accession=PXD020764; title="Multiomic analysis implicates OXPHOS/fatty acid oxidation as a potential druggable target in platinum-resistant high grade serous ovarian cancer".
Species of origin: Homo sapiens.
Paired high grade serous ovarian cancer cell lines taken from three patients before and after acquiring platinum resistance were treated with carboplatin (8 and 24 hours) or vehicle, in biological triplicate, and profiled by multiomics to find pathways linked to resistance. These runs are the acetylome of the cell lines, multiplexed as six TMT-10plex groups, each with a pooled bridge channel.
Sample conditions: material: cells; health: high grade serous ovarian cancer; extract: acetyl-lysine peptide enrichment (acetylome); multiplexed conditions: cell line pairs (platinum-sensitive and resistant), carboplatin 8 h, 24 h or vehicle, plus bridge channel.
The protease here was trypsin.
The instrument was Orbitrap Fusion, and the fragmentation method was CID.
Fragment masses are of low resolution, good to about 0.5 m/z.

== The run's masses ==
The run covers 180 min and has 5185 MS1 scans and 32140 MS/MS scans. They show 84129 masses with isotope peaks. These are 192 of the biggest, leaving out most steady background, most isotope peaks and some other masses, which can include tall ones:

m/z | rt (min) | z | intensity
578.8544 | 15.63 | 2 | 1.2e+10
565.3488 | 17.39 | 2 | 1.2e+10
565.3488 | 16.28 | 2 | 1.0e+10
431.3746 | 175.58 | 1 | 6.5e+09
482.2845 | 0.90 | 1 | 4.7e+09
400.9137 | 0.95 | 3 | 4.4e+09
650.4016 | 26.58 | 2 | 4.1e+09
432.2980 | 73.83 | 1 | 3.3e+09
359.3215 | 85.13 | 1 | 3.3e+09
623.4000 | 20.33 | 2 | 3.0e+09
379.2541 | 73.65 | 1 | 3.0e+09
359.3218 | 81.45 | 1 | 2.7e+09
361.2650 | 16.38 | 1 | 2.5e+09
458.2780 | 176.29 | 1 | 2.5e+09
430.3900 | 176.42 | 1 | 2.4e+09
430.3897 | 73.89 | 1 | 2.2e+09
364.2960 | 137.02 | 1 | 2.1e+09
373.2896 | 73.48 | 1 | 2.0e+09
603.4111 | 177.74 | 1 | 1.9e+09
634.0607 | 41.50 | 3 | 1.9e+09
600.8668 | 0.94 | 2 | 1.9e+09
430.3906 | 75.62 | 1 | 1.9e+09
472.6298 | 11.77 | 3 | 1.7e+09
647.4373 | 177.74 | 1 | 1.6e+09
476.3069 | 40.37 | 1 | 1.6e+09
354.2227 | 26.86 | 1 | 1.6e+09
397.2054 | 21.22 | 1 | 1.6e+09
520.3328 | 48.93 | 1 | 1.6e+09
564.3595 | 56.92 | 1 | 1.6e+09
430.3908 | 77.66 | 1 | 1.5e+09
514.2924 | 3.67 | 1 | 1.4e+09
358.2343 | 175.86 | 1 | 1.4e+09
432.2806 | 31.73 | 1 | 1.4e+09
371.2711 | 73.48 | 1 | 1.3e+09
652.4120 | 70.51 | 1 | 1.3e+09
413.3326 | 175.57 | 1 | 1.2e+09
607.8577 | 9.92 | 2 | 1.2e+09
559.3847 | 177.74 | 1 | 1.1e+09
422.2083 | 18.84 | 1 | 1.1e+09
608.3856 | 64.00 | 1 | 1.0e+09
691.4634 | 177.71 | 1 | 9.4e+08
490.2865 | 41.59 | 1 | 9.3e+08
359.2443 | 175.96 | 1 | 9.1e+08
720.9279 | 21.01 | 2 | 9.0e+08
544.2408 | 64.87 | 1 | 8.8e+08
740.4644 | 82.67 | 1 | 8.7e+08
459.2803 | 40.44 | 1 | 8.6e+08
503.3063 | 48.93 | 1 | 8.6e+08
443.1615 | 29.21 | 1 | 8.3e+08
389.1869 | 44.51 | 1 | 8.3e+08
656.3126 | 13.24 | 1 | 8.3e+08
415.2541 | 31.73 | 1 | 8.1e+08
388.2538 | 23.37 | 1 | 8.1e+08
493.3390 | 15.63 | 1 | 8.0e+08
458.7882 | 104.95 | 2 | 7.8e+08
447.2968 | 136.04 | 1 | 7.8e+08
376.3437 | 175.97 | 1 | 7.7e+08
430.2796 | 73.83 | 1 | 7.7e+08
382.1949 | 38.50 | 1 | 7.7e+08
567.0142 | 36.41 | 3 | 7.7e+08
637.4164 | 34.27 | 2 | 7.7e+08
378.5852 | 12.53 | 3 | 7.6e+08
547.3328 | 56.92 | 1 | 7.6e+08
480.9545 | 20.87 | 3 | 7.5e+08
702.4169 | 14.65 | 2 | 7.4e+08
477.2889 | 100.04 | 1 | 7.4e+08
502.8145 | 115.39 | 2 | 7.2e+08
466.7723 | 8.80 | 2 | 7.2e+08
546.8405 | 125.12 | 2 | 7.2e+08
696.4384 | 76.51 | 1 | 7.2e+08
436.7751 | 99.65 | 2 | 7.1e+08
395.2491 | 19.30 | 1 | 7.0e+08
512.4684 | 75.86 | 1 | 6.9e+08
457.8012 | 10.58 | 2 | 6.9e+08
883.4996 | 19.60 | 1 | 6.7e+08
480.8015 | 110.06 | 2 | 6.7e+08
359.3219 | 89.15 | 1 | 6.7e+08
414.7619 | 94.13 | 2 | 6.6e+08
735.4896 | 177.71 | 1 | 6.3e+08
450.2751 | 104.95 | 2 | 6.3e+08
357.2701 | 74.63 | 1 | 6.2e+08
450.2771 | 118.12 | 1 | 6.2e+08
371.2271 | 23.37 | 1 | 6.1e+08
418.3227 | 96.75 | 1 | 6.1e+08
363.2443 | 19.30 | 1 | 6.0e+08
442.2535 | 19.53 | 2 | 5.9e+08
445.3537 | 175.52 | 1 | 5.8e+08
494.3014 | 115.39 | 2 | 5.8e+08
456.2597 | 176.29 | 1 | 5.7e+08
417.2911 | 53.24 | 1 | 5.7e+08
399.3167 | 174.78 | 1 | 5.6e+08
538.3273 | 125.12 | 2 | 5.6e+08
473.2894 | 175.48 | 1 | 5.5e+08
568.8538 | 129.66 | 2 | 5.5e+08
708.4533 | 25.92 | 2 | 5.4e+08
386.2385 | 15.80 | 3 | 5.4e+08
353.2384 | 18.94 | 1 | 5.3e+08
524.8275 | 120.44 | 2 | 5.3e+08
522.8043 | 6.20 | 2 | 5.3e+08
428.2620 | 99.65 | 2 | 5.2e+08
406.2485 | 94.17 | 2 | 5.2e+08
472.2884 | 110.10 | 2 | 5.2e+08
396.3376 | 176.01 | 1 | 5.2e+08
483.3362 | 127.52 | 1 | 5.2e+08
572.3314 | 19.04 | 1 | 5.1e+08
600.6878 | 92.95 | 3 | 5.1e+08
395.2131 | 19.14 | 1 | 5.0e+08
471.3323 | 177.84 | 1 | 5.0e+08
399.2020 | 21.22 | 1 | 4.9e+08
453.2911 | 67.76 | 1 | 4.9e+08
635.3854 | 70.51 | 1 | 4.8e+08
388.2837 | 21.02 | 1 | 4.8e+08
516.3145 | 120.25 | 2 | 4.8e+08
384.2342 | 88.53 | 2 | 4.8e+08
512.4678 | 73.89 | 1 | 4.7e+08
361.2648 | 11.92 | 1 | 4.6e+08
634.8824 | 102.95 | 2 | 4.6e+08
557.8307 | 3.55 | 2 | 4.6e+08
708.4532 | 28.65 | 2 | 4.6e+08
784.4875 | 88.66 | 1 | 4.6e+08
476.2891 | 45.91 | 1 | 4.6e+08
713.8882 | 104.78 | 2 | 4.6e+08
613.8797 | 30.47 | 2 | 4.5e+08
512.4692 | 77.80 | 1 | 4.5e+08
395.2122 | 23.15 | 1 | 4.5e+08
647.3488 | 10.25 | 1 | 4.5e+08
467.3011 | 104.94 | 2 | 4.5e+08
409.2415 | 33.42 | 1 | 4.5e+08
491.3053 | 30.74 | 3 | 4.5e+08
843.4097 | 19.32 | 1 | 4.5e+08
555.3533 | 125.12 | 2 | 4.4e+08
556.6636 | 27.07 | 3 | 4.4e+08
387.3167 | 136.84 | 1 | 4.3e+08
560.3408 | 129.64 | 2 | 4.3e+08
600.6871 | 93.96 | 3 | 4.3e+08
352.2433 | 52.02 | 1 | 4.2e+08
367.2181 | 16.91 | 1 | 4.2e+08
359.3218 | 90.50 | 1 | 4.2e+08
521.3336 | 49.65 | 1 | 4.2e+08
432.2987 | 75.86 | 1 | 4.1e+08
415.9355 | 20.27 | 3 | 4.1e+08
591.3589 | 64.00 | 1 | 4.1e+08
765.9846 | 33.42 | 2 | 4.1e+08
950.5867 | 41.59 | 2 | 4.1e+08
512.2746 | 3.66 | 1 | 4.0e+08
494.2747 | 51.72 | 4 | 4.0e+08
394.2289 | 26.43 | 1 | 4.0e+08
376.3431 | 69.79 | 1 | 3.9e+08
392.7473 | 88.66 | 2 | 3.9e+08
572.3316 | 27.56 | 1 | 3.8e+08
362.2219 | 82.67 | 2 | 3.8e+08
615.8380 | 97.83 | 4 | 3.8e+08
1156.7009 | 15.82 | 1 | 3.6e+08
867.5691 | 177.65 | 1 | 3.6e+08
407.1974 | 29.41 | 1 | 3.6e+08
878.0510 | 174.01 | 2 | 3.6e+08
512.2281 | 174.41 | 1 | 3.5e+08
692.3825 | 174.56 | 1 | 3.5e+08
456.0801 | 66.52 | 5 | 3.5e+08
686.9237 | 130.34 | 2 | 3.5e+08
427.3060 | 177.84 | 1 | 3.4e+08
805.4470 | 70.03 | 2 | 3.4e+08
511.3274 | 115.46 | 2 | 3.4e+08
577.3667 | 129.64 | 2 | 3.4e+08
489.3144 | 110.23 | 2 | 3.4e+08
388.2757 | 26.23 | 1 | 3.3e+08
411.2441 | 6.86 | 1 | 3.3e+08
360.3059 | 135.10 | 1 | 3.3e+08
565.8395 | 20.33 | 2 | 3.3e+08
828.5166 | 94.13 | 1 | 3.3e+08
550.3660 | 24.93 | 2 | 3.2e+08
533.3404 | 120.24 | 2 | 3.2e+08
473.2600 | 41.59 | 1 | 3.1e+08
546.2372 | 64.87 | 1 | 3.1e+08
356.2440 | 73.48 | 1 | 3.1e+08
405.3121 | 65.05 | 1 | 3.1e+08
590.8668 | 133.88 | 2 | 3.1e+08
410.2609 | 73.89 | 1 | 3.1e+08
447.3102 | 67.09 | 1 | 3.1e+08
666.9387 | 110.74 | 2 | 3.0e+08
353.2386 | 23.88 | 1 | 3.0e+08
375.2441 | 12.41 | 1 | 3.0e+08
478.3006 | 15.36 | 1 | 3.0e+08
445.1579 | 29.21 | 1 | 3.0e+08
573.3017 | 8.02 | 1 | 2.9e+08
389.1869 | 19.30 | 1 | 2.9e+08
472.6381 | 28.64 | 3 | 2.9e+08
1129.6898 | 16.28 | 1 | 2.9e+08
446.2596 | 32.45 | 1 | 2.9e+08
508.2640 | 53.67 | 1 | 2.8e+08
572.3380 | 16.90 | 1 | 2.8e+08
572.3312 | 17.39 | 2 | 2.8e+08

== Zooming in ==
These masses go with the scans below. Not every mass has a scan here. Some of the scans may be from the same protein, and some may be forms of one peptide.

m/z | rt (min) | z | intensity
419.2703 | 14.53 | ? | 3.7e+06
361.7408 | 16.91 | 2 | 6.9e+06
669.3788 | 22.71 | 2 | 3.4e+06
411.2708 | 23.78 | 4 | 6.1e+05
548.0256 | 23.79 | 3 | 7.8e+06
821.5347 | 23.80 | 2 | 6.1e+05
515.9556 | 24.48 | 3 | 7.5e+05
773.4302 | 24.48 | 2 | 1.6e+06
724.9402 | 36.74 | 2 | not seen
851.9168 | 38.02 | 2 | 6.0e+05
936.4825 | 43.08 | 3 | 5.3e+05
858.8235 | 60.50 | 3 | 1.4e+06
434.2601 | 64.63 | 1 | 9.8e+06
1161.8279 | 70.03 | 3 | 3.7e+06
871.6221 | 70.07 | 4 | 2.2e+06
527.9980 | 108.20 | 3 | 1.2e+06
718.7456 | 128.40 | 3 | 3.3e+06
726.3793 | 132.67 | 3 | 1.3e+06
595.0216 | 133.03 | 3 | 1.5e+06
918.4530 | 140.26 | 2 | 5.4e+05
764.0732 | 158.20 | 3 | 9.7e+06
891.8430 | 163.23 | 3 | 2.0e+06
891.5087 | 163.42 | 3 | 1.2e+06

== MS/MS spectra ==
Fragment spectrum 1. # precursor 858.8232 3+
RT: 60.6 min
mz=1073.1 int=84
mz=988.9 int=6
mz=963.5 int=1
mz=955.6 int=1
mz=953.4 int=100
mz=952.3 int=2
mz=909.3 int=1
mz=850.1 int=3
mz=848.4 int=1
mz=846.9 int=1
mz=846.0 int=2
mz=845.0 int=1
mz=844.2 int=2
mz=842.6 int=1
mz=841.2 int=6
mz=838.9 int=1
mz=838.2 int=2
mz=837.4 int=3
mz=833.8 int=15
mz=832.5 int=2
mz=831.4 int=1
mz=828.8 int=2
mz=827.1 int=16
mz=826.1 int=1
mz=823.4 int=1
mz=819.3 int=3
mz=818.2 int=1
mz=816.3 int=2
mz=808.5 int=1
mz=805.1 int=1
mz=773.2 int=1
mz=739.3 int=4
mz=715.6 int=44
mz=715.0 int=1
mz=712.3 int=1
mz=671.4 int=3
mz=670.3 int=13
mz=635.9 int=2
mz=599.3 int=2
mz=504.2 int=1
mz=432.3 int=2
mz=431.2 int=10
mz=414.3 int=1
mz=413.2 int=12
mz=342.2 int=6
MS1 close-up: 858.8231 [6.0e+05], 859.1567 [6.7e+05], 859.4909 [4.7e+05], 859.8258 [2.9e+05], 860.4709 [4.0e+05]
Fragment annotation: 833.8 y11++, 953.4 y14++, 988.9 y15++, 1073.1 y17++, 431.2 b4, 599.3 b6, 670.3 b7, 342.2 b3-H2O, 413.2 b4-H2O, 715.6 y17+++ or y2-H2O, 414.3 b4-H2O iso1, 432.3 b4 iso1, 671.4 b7 iso1
Putative peptide: [+42.0106]-SETAPAAPAAPAPAEK[+42.0106]TPVK[+229.1629]K[+229.1629]
Estimated confidence: fairly confident, 90%
Lower-ranked matches: none
Source protein: Histone H1.4 (H1-4, P10412)

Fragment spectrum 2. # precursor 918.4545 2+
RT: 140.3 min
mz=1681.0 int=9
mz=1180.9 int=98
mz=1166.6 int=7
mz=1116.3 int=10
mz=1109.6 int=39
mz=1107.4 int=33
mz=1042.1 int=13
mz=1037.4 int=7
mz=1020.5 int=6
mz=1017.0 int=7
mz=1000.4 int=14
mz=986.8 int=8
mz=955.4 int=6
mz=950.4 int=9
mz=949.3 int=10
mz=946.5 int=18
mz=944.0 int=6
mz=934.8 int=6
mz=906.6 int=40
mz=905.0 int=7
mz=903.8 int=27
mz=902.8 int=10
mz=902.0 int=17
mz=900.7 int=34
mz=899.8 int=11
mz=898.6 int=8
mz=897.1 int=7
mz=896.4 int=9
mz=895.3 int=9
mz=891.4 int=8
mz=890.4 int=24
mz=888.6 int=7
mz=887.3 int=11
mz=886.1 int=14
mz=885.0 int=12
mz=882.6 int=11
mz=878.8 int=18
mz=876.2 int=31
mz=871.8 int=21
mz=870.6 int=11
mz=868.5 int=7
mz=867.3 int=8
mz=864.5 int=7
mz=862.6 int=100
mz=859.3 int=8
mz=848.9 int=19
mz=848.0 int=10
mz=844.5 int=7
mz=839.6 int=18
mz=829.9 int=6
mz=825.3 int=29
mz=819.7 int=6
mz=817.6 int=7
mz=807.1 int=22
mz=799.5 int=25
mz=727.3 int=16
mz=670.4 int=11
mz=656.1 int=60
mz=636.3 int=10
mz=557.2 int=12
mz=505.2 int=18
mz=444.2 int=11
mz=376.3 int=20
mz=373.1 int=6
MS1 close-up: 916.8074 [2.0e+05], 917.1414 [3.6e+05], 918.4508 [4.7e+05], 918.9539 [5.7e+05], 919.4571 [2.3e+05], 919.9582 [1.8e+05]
Fragment annotation: 373.1 y3, 656.1 y5, 727.3 y6, 890.4 y7, 1037.4 y8, 1166.6 y9, 444.2 b2, 557.2 b3, 670.4 b4, 799.5 b5, 946.5 b6, 1109.6 b7, 1681.0 b12, 891.4 y7 iso1
Putative peptide: [+229.1629]-DVLIEFYAPWC[+57.0215]GH
Estimated confidence: confident, 99%
Lower-ranked matches: none
Source protein: Protein disulfide-isomerase A4 (PDIA4, P13667) (or a close relative)

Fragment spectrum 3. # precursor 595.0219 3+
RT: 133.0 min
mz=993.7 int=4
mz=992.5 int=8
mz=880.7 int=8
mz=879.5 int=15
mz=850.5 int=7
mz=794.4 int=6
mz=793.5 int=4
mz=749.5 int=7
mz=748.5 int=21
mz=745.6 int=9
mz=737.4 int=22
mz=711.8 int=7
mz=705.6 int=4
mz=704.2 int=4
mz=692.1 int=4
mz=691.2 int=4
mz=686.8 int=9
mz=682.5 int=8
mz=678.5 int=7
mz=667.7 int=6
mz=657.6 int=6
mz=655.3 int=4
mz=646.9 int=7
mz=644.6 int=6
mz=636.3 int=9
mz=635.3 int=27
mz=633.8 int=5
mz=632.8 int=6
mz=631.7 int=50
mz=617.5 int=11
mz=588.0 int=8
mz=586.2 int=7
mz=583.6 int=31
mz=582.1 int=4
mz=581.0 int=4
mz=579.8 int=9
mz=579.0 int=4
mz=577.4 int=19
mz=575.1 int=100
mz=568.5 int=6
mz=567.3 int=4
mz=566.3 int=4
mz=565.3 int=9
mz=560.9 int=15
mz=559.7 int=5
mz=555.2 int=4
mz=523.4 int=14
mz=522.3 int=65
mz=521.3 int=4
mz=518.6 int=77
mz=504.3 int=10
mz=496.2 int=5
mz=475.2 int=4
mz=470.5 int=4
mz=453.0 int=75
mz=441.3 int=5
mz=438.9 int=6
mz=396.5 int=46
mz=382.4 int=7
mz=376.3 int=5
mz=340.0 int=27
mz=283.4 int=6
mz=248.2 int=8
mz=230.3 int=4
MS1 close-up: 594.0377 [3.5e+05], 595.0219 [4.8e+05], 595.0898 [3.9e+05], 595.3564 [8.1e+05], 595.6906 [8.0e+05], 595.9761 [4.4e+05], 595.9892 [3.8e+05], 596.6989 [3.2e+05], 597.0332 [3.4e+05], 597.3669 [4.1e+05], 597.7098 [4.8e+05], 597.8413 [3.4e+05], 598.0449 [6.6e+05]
Fragment annotation: 522.3 y4, 635.3 y5, 748.5 y6, 879.5 y7, 992.5 y8, 565.3 b3, 340.0 b4++, 396.5 b5++, 453.0 b6++, 518.6 b7++, 575.1 b8++, 631.7 b9++, 504.3 y4-H2O, 523.4 y4 iso1, 566.3 b3 iso1, 636.3 y5 iso1, 749.5 y6 iso1, 880.7 y7 iso1, 993.7 y8 iso1
Putative peptide: [+229.1629]-TPHLLLMLLPSYR
Estimated confidence: confident, 99%
Lower-ranked matches: none
Source protein: Transforming growth factor beta-2 proprotein (TGFB2, P61812)

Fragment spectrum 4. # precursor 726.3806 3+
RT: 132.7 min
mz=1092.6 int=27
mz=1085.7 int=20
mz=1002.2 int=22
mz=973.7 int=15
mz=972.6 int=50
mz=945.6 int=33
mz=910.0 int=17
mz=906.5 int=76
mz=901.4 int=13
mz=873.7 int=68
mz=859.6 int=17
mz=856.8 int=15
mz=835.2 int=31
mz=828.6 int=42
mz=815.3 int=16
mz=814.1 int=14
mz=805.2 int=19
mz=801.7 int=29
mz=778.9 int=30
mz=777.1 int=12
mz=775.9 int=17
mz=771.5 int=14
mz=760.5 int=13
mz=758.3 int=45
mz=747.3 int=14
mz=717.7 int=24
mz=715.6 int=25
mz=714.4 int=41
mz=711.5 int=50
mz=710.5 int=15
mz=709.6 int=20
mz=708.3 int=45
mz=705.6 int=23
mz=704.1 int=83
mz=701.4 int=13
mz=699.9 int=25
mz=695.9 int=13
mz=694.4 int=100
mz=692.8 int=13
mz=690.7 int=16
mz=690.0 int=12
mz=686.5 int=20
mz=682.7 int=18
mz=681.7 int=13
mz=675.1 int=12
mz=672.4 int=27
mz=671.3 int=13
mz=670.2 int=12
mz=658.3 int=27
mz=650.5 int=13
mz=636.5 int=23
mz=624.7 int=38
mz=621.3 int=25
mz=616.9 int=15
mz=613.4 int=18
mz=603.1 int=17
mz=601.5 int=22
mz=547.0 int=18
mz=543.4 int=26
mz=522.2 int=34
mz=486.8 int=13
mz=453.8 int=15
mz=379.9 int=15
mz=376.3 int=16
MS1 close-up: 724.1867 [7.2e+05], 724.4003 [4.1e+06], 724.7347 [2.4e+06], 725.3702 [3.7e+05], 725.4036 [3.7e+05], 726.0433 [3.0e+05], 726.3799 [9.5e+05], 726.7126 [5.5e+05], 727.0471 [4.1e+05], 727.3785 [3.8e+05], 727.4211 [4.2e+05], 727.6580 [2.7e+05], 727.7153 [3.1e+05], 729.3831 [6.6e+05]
Fragment annotation: 522.2 y4, 621.3 y5, 758.3 y6, 379.9 y6++, 972.6 y8, 486.8 y8++, 1085.7 y9, 543.4 y9++, 636.5 y10++, 704.1 b4, 835.2 b5, 906.5 b6, 1092.6 b7, 778.9 b11++, 828.6 b12++, 910.0 b13++, 945.6 b14++, 1002.2 b15++, 873.7 y14++ or y7, 973.7 y8 iso1
Putative peptide: [+229.1629]-NSLC[+57.0215]MAWLVDHVYAIR
Estimated confidence: confident, 99%
Lower-ranked matches: none
Source protein: Serine/threonine-protein phosphatase 2A 65 kDa regulatory subunit A alpha isoform (PPP2R1A, P30153) (or a close relative)

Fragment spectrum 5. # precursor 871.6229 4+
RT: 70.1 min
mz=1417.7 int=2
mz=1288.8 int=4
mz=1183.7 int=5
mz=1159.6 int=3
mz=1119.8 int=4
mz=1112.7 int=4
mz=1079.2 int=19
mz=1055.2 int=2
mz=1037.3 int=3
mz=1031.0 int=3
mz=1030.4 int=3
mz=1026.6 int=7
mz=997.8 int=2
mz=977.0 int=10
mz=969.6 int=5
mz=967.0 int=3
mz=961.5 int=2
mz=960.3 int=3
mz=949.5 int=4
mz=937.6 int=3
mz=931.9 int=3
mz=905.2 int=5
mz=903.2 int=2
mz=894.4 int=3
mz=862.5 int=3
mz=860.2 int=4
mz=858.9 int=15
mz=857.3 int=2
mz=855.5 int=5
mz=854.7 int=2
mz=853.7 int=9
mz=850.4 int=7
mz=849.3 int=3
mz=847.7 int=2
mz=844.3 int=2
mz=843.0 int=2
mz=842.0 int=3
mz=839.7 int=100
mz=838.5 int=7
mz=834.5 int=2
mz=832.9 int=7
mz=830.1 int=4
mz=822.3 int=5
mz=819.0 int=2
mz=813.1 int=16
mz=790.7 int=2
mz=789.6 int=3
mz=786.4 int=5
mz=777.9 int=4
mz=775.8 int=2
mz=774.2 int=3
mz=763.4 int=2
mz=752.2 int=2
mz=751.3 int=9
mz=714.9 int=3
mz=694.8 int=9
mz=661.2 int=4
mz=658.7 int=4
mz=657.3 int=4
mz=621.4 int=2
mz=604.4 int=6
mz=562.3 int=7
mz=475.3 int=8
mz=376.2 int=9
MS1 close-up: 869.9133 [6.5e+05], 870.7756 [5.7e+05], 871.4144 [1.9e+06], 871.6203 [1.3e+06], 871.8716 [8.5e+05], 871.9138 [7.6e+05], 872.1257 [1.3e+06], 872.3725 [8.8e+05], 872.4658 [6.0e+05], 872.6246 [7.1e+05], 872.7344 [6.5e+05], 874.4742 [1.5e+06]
Fragment annotation: 376.2 y1, 475.3 y2, 604.4 y3, 969.6 y14++, 657.3 b4, 786.4 b5, 1030.4 b7, 1159.6 b8, 1417.7 b10, 838.5 b12++
Putative peptide: [+229.1629]-ENAIEDEEEEEEEDDDEEEDDLEVK[+229.1629]
Estimated confidence: fairly confident, 90%
Lower-ranked matches: none
Source protein: Protein disulfide-isomerase A4 (PDIA4, P13667)

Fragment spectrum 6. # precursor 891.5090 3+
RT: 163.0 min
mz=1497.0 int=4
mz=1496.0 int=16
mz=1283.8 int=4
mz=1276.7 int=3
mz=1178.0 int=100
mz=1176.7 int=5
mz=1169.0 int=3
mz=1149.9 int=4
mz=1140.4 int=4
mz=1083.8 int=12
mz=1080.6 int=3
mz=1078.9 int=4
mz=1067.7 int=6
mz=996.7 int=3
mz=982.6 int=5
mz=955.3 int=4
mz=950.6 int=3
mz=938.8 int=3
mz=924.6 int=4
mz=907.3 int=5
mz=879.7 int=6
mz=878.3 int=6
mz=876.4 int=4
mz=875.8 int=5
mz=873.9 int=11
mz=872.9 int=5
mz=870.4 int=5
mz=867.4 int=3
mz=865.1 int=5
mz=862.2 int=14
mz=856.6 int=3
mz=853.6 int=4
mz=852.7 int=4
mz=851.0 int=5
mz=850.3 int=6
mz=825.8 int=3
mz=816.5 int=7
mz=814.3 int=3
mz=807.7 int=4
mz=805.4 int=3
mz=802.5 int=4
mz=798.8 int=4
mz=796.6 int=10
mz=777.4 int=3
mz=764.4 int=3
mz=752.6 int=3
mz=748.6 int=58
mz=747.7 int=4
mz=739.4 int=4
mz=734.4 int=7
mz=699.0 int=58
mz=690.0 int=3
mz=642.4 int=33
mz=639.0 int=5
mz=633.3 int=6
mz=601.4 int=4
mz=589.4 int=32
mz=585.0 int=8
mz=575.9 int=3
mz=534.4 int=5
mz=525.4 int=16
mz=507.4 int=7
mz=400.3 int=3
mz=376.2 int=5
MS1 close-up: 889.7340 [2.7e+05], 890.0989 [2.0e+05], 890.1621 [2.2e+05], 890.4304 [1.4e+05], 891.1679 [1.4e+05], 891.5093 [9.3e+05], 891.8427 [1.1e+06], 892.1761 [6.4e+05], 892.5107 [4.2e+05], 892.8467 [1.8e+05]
Fragment annotation: 507.4 y2, 734.4 y4, 1080.6 y7, 589.4 y8++, 1276.7 y9, 400.3 b2, 796.6 b6, 1067.7 b8, 585.0 b9++, 1283.8 b10, 642.4 b10++, 699.0 b11++, 1496.0 b12, 748.6 b12++, 1083.8 b18++, 525.4 b8-H2O++, 1178.0 y8 or y19-H2O++, 1497.0 b12 iso1
Putative peptide: [+229.1629]-AVGPEITK[+42.0106]TDLVPAFQNLMK[+229.1629]
Estimated confidence: confident, 99%
Lower-ranked matches: none
Source protein: Serine/threonine-protein phosphatase 2A 65 kDa regulatory subunit A alpha isoform (PPP2R1A, P30153)

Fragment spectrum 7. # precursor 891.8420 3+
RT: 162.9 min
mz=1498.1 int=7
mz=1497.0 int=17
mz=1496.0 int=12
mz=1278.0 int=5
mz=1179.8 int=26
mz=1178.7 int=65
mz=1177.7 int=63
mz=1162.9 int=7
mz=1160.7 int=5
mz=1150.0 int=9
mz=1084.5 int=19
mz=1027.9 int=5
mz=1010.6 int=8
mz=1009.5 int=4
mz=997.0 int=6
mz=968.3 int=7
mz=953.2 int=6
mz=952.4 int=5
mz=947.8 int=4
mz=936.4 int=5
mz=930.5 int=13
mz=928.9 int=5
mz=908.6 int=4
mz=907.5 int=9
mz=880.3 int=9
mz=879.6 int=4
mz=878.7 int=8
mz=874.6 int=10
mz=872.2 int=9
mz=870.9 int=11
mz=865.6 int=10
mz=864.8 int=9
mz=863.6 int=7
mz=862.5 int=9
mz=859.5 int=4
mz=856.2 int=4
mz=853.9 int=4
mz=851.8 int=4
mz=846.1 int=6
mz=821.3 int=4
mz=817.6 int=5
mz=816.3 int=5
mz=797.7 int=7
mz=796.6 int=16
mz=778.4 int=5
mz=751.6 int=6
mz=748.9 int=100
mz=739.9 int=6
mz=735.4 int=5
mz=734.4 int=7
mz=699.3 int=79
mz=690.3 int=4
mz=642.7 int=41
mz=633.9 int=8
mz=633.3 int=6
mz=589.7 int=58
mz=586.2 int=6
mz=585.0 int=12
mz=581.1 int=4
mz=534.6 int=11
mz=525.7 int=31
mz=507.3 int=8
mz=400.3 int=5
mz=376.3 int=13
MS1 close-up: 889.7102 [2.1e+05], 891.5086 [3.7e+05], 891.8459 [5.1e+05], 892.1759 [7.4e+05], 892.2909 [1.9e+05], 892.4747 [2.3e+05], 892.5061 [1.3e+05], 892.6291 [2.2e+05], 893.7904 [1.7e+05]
Fragment annotation: 376.3 y1, 507.3 y2, 734.4 y4, 862.5 y5, 1009.5 y6, 1177.7 y8, 589.7 y8++, 400.3 b2, 796.6 b6, 534.6 b8++, 585.0 b9++, 642.7 b10++, 699.3 b11++, 1496.0 b12, 748.9 b12++, 1160.7 y8-NH3, 778.4 b6-H2O, 930.5 y14-NH3++ or y14-H2O++, 797.7 b6 iso1
Putative peptide: [+229.1629]-AVGPEITK[+42.0106]TDLVPAFQNLMK[+229.1629] with an M+1 precursor
Estimated confidence: leaning, 75%
Lower-ranked matches: [+229.1629]-AVGPEITK[+42.0106]TDLVPAFQN[+0.9840]LMK[+229.1629] (doubtful, 20%)
Source protein: Serine/threonine-protein phosphatase 2A 65 kDa regulatory subunit A alpha isoform (PPP2R1A, P30153)

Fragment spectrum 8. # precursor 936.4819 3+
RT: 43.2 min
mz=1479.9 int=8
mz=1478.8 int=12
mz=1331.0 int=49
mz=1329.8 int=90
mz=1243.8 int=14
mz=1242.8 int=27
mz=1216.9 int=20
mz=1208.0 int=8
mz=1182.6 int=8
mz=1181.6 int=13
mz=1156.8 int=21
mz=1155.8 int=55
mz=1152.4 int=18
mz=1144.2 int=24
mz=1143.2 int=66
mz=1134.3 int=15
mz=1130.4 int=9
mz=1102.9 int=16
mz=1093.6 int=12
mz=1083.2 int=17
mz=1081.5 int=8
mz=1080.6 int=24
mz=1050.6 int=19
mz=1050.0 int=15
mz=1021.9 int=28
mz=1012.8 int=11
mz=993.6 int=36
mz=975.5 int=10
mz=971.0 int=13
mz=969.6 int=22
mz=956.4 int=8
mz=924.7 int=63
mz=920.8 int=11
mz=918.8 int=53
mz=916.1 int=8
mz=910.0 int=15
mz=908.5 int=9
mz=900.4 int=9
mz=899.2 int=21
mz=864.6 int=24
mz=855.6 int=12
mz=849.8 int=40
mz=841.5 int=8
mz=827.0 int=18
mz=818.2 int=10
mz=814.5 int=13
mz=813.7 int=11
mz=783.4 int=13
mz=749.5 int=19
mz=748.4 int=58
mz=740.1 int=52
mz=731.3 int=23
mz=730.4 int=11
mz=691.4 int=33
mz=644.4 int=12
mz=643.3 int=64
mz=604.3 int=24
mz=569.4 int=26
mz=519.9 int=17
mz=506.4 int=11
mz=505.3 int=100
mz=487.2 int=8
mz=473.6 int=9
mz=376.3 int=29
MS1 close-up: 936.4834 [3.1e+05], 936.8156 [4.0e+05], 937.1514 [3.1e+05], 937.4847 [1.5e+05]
Fragment annotation: 376.3 y1, 505.3 y2, 604.3 y3, 691.4 y4, 748.4 y5, 849.8 y6, 993.6 y8, 1080.6 y9, 1181.6 y10, 1478.8 y13, 740.1 y13++, 783.4 y14++, 827.0 y15++, 1083.2 y20++, 643.3 b3, 841.5 b5, 969.6 b6, 1155.8 b8, 1242.8 b9, 1329.8 b10, 864.6 b14++, 1102.9 b20++, 1152.4 b21++, 1216.9 b22++, 487.2 y2-H2O, 730.4 y5-H2O, 855.6 b14-H2O++, 899.2 b15-H2O++, 971.0 b17-H2O++, 1093.6 b20-H2O++, 1143.2 b21-H2O++, 506.4 y2 iso1, 644.4 b3 iso1, 749.5 y5 iso1, 1081.5 y9 iso1, 1156.8 b8 iso1, 1182.6 y10 iso1, 1243.8 b9 iso1, 1331.0 b10 iso1, 1479.9 y13 iso1
Putative peptide: [+229.1629]-NEK[+42.0106]PTQSVSSPEATSGSTGSVEK[+229.1629]
Estimated confidence: confident, 99%
Lower-ranked matches: none
Source protein: Histone-lysine N-methyltransferase NSD3 (NSD3, Q9BZ95)

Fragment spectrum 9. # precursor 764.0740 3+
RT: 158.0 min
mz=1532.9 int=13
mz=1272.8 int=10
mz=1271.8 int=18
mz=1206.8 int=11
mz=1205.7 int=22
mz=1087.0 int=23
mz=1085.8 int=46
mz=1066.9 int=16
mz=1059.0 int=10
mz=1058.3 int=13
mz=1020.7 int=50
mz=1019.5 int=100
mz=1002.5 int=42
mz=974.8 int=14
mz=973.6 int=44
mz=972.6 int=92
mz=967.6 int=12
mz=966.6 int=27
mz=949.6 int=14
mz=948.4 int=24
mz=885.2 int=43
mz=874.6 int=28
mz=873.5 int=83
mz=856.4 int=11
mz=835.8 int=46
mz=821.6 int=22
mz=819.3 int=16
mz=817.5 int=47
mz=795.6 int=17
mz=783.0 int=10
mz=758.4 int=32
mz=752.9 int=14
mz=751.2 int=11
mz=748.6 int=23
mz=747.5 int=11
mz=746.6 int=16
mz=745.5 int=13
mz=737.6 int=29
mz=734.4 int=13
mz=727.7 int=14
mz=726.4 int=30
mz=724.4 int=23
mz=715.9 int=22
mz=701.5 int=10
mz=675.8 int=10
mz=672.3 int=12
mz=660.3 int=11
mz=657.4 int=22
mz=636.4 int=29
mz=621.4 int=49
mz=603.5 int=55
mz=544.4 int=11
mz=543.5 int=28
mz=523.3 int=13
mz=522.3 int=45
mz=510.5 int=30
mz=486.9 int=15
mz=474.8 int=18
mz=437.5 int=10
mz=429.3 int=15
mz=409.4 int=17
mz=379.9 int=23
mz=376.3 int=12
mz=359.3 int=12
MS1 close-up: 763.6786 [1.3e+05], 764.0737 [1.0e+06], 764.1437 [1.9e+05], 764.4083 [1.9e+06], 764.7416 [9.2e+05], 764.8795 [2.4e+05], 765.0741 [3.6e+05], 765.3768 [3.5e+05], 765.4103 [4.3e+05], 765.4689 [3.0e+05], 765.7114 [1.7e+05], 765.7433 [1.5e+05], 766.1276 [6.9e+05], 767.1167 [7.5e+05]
Against scan 4, the neutral mass is about 113.08 Da heavier. The peaks in common include scan 4's y5, y6, y6++, y8, y8++, y9, y9++ and y10++. Shifted by that mass, divided by the ion's charge: that scan's b5 to 948.4 (b6 here), b6 to 1019.5 (b7 here), b7 to 1205.7 (b8 here), b11++ to 835.8 (b12++ here), b12++ to 885.2 (b13++ here).
Fragment annotation: 359.3 y3, 522.3 y4, 621.4 y5, 758.4 y6, 379.9 y6++, 873.5 y7, 437.5 y7++, 972.6 y8, 486.9 y8++, 1085.8 y9, 543.5 y9++, 1271.8 y10, 636.4 y10++, 672.3 y11++, 737.6 y12++, 657.4 b4, 409.4 b5++, 948.4 b6, 1019.5 b7, 510.5 b7++, 1205.7 b8, 603.5 b8++, 660.3 b9++, 1532.9 b11, 835.8 b12++, 885.2 b13++, 966.6 b14++, 429.3 a2, 817.5 b5 or y13++, 1002.5 b15++ or b7-NH3, 523.3 y4 iso1, 874.6 y7 iso1, 949.6 b6 iso1, 973.6 y8 iso1, 1020.7 b7 iso1, 1206.8 b8 iso1, 1272.8 y10 iso1
Putative peptide: [+229.1629]-LNSLC[+57.0215]MAWLVDHVYAIR
Estimated confidence: confident, 99%
Lower-ranked matches: none
Source protein: Serine/threonine-protein phosphatase 2A 65 kDa regulatory subunit A alpha isoform (PPP2R1A, P30153) (or a close relative)

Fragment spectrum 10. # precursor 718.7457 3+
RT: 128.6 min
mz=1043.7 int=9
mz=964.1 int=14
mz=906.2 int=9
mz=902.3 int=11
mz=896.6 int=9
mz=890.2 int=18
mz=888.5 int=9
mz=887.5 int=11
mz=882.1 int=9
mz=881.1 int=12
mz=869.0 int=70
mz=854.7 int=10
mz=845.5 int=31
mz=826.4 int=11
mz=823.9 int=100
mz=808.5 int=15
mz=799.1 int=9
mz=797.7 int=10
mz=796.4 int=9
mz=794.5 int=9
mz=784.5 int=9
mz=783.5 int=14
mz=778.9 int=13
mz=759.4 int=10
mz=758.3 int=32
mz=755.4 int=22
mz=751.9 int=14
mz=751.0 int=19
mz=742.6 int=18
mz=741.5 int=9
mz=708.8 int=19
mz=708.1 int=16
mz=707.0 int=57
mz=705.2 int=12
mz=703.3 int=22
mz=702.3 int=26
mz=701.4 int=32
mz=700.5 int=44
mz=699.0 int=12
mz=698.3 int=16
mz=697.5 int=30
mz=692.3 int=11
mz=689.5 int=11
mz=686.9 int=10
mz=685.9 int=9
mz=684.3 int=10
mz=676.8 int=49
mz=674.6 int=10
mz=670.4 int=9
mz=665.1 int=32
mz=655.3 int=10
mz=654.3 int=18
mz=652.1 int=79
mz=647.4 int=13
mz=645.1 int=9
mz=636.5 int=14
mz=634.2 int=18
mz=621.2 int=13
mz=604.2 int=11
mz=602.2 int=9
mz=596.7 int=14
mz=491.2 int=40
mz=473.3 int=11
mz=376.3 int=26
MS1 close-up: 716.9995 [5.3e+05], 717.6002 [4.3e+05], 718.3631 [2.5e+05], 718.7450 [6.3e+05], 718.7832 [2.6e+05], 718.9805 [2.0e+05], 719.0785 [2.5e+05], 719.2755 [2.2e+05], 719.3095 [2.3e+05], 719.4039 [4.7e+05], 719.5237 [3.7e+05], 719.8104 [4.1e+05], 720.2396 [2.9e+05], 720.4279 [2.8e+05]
Fragment annotation: 376.3 y1, 491.2 y2, 654.3 y3, 755.4 y4, 826.4 y5, 684.3 b4, 783.5 b5, 896.6 b6, 1043.7 b7, 665.1 b9++, 700.5 b10++, 751.0 b11++, 890.2 b13++, 655.3 y3 iso1, 784.5 b5 iso1
Putative peptide: [+229.1629]-LNNLVLFDK[+42.0106]ATYDK[+229.1629]
Estimated confidence: confident, 99%
Lower-ranked matches: none
Source protein: Small ribosomal subunit protein eS25 (RPS25, P62851)

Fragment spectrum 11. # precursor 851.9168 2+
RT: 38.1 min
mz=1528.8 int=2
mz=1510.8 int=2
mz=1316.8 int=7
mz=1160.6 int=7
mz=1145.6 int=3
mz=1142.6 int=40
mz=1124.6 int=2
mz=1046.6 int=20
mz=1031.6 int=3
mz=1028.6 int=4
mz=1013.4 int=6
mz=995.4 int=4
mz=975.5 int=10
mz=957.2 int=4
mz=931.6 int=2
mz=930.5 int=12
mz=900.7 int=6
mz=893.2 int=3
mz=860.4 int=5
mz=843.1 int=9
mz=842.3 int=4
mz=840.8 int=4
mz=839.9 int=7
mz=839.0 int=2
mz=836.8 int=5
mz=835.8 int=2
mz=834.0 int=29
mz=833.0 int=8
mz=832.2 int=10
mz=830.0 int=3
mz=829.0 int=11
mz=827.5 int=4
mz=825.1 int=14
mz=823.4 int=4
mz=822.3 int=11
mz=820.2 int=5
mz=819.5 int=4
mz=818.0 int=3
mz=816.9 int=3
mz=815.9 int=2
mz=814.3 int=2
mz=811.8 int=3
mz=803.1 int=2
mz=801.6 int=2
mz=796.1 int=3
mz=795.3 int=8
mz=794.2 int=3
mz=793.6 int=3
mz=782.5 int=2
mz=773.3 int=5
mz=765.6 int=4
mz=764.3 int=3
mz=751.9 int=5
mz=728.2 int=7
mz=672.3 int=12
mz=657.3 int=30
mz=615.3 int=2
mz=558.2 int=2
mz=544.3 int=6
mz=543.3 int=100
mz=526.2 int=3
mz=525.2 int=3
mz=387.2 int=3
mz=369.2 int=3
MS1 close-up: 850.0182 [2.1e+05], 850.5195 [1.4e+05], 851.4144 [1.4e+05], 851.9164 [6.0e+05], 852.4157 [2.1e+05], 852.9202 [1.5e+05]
Fragment annotation: 543.3 y4, 672.3 y5, 773.3 y6, 860.4 y7, 975.5 y8, 1046.6 y9, 1145.6 y10, 1316.8 y12, 751.9 y14++, 795.3 y15++, 387.2 b4, 558.2 b6, 657.3 b7, 728.2 b8, 930.5 b10, 1031.6 b11, 1160.6 b12, 1528.8 b15, 525.2 y4-H2O, 842.3 y7-H2O, 369.2 b4-H2O, 1013.4 b11-H2O, 1142.6 b12-H2O, 843.1 p-H2O++, 544.3 y4 iso1, 931.6 b10 iso1
Putative peptide: [+42.0106]-ASSVGNVADSTEPTK[+42.0106]R
Estimated confidence: confident, 99%
Lower-ranked matches: none
Source protein: UDP-N-acetylglucosamine--peptide N-acetylglucosaminyltransferase 110 kDa subunit (OGT, O15294)

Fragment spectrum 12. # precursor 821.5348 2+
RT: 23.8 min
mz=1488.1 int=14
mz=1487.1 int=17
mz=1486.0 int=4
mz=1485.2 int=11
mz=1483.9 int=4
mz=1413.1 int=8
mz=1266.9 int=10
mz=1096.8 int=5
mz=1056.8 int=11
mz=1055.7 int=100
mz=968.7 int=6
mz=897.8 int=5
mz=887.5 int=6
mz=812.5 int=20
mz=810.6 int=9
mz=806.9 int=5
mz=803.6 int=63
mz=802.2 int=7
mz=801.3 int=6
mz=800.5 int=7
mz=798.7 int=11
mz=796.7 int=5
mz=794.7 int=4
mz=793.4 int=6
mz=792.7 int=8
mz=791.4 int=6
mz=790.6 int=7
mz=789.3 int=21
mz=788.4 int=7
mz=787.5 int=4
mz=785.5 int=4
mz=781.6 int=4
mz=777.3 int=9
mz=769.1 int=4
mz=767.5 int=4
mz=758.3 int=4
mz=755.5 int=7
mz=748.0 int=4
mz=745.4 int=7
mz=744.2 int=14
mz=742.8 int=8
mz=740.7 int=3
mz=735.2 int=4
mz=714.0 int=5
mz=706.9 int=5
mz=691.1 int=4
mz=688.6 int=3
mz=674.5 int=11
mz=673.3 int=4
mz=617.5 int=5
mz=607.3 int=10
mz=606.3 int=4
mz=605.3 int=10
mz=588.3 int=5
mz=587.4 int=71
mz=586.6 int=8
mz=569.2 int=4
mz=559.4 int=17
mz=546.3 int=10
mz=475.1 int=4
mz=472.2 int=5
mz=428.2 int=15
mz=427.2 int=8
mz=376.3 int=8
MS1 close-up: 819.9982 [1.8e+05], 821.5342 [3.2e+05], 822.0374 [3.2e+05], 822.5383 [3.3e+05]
Fragment annotation: 376.3 y1, 546.3 y2, 617.5 y3, 674.5 y4, 745.4 y5, 887.5 y7, 1055.7 y9, 587.4 b1, 755.5 b3, 968.7 b6, 1096.8 b8, 1266.9 b9, 559.4 a1, 812.5 p-H2O++, 588.3 b1 iso1, 1056.8 y9 iso1
Putative peptide: [+229.1629]-K[+229.1629]PAAAAGAK[+42.0106]K[+229.1629]
Estimated confidence: confident, 99%
Lower-ranked matches: none
Source protein: Histone H1.4 (H1-4, P10412)

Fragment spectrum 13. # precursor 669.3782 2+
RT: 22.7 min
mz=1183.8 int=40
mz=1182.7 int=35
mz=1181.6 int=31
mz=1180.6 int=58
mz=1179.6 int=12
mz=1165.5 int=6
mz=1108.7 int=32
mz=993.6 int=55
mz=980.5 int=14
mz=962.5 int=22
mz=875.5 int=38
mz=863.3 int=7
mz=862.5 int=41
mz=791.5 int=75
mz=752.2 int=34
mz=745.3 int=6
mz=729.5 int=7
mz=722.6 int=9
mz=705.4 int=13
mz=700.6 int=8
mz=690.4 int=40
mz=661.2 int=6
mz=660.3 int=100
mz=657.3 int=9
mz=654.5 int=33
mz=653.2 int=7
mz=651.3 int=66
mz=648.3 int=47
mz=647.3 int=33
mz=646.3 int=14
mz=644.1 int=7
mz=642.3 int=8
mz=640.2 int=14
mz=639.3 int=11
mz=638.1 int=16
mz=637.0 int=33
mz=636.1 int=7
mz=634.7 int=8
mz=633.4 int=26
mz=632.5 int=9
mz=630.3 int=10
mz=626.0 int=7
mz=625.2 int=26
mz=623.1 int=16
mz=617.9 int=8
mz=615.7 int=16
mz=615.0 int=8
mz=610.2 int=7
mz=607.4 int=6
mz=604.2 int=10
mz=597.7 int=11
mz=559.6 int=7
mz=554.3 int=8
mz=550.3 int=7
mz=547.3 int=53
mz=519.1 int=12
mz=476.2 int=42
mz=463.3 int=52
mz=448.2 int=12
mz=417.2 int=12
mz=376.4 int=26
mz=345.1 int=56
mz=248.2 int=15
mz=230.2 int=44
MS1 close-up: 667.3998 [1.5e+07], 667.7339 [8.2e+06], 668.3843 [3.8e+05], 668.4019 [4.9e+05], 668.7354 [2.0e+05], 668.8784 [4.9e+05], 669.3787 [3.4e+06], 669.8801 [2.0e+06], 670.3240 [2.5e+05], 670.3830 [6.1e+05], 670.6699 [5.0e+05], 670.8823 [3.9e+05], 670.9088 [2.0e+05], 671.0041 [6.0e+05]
Fragment annotation: 376.4 y1, 463.3 y2, 633.4 y3, 690.4 y4, 791.5 y5, 862.5 y6, 993.6 y7, 345.1 b1, 476.2 b2, 547.3 b3, 648.3 b4, 705.4 b5, 875.5 b6, 962.5 b7, 630.3 b4-H2O, 448.2 a2, 660.3 p-H2O++, 863.3 y6 iso1
Putative peptide: [+229.1629]-DMATGK[+42.0106]SK[+229.1629]
Estimated confidence: confident, 99%
Lower-ranked matches: none
Source protein: Nucleolysin TIAR (TIAL1, Q01085) (or a close relative)

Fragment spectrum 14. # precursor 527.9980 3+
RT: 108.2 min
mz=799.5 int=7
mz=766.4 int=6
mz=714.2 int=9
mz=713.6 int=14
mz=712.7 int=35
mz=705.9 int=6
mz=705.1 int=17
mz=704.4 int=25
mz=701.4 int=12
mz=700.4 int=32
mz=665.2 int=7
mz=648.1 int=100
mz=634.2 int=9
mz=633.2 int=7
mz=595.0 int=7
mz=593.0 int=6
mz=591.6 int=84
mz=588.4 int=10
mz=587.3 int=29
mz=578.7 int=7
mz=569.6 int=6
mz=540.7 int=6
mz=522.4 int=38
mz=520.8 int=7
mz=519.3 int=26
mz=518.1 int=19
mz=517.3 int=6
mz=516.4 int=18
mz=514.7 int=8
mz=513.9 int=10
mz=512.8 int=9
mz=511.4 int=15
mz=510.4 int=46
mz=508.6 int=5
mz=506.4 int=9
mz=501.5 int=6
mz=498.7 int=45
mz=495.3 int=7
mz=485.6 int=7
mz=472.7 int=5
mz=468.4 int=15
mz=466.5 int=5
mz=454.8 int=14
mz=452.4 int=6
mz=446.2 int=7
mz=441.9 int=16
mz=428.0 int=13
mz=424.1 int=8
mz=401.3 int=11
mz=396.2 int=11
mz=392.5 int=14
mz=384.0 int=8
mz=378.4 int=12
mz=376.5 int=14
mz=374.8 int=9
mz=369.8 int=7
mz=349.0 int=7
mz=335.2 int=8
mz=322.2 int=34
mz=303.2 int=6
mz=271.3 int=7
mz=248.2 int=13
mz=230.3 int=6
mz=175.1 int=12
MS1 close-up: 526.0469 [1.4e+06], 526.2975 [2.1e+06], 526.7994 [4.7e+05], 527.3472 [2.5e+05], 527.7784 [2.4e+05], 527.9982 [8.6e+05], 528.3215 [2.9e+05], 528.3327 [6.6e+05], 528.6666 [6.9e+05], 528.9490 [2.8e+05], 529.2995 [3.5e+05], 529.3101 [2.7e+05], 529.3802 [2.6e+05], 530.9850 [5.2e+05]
Fragment annotation: 175.1 y1, 401.3 y3, 587.3 y4, 700.4 y5, 799.5 y6, 392.5 b5++, 441.9 b6++, 498.7 b7++, 591.6 b8++, 648.1 b9++, 704.4 b10++, 468.4 b2-NH3, 588.4 y4 iso1, 701.4 y5 iso1
Putative peptide: [+229.1629]-RVPNSVLWLLR
Estimated confidence: confident, 99%
Lower-ranked matches: none
Source protein: UDP-N-acetylglucosamine--peptide N-acetylglucosaminyltransferase 110 kDa subunit (OGT, O15294)

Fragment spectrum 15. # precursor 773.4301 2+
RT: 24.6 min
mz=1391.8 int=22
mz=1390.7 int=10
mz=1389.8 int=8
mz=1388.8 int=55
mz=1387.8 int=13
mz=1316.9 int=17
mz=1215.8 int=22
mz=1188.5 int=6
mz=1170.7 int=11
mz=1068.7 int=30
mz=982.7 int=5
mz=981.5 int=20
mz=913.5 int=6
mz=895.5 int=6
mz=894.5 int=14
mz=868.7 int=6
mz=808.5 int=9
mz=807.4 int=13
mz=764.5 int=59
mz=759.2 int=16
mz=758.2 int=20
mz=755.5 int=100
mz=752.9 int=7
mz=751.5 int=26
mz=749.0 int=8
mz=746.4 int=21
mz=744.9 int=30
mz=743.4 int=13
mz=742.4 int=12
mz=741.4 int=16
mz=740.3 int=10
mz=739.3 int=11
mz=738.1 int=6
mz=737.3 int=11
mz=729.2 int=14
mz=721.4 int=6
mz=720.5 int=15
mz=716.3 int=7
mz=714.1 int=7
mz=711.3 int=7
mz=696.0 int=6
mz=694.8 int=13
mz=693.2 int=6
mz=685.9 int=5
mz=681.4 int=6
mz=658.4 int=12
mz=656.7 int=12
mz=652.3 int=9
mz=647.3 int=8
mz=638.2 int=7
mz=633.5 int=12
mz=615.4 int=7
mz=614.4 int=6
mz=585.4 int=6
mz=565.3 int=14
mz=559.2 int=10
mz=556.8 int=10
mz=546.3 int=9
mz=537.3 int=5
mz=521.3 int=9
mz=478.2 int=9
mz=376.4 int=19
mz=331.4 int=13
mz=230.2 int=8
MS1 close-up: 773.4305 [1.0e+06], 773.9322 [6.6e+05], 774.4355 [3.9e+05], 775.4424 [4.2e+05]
Fragment annotation: 376.4 y1, 546.3 y2, 633.5 y3, 720.5 y4, 807.4 y5, 894.5 y6, 981.5 y7, 1068.7 y8, 1215.8 y9, 331.4 b1, 478.2 b2, 565.3 b3, 652.3 b4, 739.3 b5, 913.5 b7, 1170.7 b9, 615.4 y3-H2O, 537.3 a3, 711.3 a5, 764.5 p-H2O++, 982.7 y7 iso1
Putative peptide: [+229.1629]-TFSSSSSSK[+42.0106]K[+229.1629]
Estimated confidence: confident, 99%
Lower-ranked matches: none
Source protein: Smoothelin (SMTN, P53814)

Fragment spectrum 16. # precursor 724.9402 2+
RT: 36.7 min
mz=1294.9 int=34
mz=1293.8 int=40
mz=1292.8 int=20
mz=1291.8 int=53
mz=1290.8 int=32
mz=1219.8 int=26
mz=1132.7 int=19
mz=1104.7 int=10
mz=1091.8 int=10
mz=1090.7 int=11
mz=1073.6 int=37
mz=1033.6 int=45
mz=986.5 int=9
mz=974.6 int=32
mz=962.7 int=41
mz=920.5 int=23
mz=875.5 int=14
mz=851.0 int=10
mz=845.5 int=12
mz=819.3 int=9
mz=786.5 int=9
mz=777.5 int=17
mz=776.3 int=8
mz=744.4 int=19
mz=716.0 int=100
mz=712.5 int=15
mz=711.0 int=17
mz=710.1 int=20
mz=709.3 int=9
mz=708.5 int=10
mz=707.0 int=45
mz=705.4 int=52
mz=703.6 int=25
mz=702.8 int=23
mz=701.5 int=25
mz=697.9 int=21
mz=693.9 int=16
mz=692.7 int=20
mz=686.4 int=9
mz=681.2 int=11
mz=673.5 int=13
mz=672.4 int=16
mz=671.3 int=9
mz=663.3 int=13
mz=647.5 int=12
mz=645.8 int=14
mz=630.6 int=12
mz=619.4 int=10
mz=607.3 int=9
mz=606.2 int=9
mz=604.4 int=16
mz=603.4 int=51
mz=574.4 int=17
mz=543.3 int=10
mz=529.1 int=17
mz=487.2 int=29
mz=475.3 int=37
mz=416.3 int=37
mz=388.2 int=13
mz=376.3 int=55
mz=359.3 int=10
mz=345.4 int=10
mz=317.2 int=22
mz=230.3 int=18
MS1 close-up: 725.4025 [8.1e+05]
Fragment annotation: 376.3 y1, 475.3 y2, 604.4 y3, 705.4 y4, 875.5 y5, 962.7 y6, 1033.6 y7, 1132.7 y8, 317.2 b1, 416.3 b2, 487.2 b3, 574.4 b4, 744.4 b5, 845.5 b6, 974.6 b7, 1073.6 b8, 388.2 a2, 716.0 p-H2O++
Putative peptide: [+229.1629]-SVASK[+42.0106]TEVK[+229.1629]
Estimated confidence: confident, 99%
Lower-ranked matches: none
Source protein: Histone-lysine N-methyltransferase NSD3 (NSD3, Q9BZ95)

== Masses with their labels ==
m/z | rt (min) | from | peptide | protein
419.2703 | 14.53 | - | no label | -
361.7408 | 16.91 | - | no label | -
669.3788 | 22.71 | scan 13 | [+229.1629]-DMATGK[+42.0106]SK[+229.1629] | TIAL1 (or a close relative)
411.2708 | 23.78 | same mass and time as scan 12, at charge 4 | [+229.1629]-K[+229.1629]PAAAAGAK[+42.0106]K[+229.1629] | H1-4
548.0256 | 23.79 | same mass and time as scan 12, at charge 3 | [+229.1629]-K[+229.1629]PAAAAGAK[+42.0106]K[+229.1629] | H1-4
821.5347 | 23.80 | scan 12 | [+229.1629]-K[+229.1629]PAAAAGAK[+42.0106]K[+229.1629] | H1-4
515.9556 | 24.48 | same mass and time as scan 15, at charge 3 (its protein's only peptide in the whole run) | [+229.1629]-TFSSSSSSK[+42.0106]K[+229.1629] | SMTN (rests on one peptide)
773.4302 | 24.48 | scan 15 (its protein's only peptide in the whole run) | [+229.1629]-TFSSSSSSK[+42.0106]K[+229.1629] | SMTN (rests on one peptide)
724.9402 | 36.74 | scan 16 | [+229.1629]-SVASK[+42.0106]TEVK[+229.1629] | NSD3
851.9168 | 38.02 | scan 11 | [+42.0106]-ASSVGNVADSTEPTK[+42.0106]R | OGT
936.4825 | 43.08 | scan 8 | [+229.1629]-NEK[+42.0106]PTQSVSSPEATSGSTGSVEK[+229.1629] | NSD3
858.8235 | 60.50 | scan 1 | [+42.0106]-SETAPAAPAAPAPAEK[+42.0106]TPVK[+229.1629]K[+229.1629] | H1-4
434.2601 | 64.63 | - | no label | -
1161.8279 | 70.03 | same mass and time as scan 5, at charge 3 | [+229.1629]-ENAIEDEEEEEEEDDDEEEDDLEVK[+229.1629] | PDIA4
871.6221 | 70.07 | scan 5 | [+229.1629]-ENAIEDEEEEEEEDDDEEEDDLEVK[+229.1629] | PDIA4
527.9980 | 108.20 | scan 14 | [+229.1629]-RVPNSVLWLLR | OGT
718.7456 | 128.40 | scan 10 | [+229.1629]-LNNLVLFDK[+42.0106]ATYDK[+229.1629] | RPS25
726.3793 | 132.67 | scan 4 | [+229.1629]-NSLC[+57.0215]MAWLVDHVYAIR | PPP2R1A (or a close relative)
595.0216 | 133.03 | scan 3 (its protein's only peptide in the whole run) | [+229.1629]-TPHLLLMLLPSYR | TGFB2 (rests on one peptide)
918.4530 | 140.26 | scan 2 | [+229.1629]-DVLIEFYAPWC[+57.0215]GH | PDIA4 (or a close relative)
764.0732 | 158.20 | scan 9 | [+229.1629]-LNSLC[+57.0215]MAWLVDHVYAIR | PPP2R1A (or a close relative)
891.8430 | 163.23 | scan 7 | [+229.1629]-AVGPEITK[+42.0106]TDLVPAFQNLMK[+229.1629] with an M+1 precursor (uncertain) | PPP2R1A
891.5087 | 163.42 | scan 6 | [+229.1629]-AVGPEITK[+42.0106]TDLVPAFQNLMK[+229.1629] | PPP2R1A

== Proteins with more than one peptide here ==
- Scans 1 and 12: 2 peptides of Histone H1.4 (H1-4, P10412). These scans cover residues 2-22 and 160-169 of its 219 residues.
- Scans 2 and 5: 2 peptides of Protein disulfide-isomerase A4 (PDIA4, P13667). These scans cover residues 35-59 and 545-557 of its 645 residues. 1 of the peptides could also come from a close relative.
- Scans 4, 6, 7 and 9: 3 peptides of Serine/threonine-protein phosphatase 2A 65 kDa regulatory subunit A alpha isoform (PPP2R1A, P30153). These scans cover residues 273-292 and 443-459 of its 589 residues. 2 of the peptides could also come from a close relative.
- Scans 8 and 16: 2 peptides of Histone-lysine N-methyltransferase NSD3 (NSD3, Q9BZ95). These scans cover residues 409-417 and 552-574 of its 1437 residues.
- Scans 11 and 14: 2 peptides of UDP-N-acetylglucosamine--peptide N-acetylglucosaminyltransferase 110 kDa subunit (OGT, O15294). These scans cover residues 2-17 and 867-877 of its 1046 residues.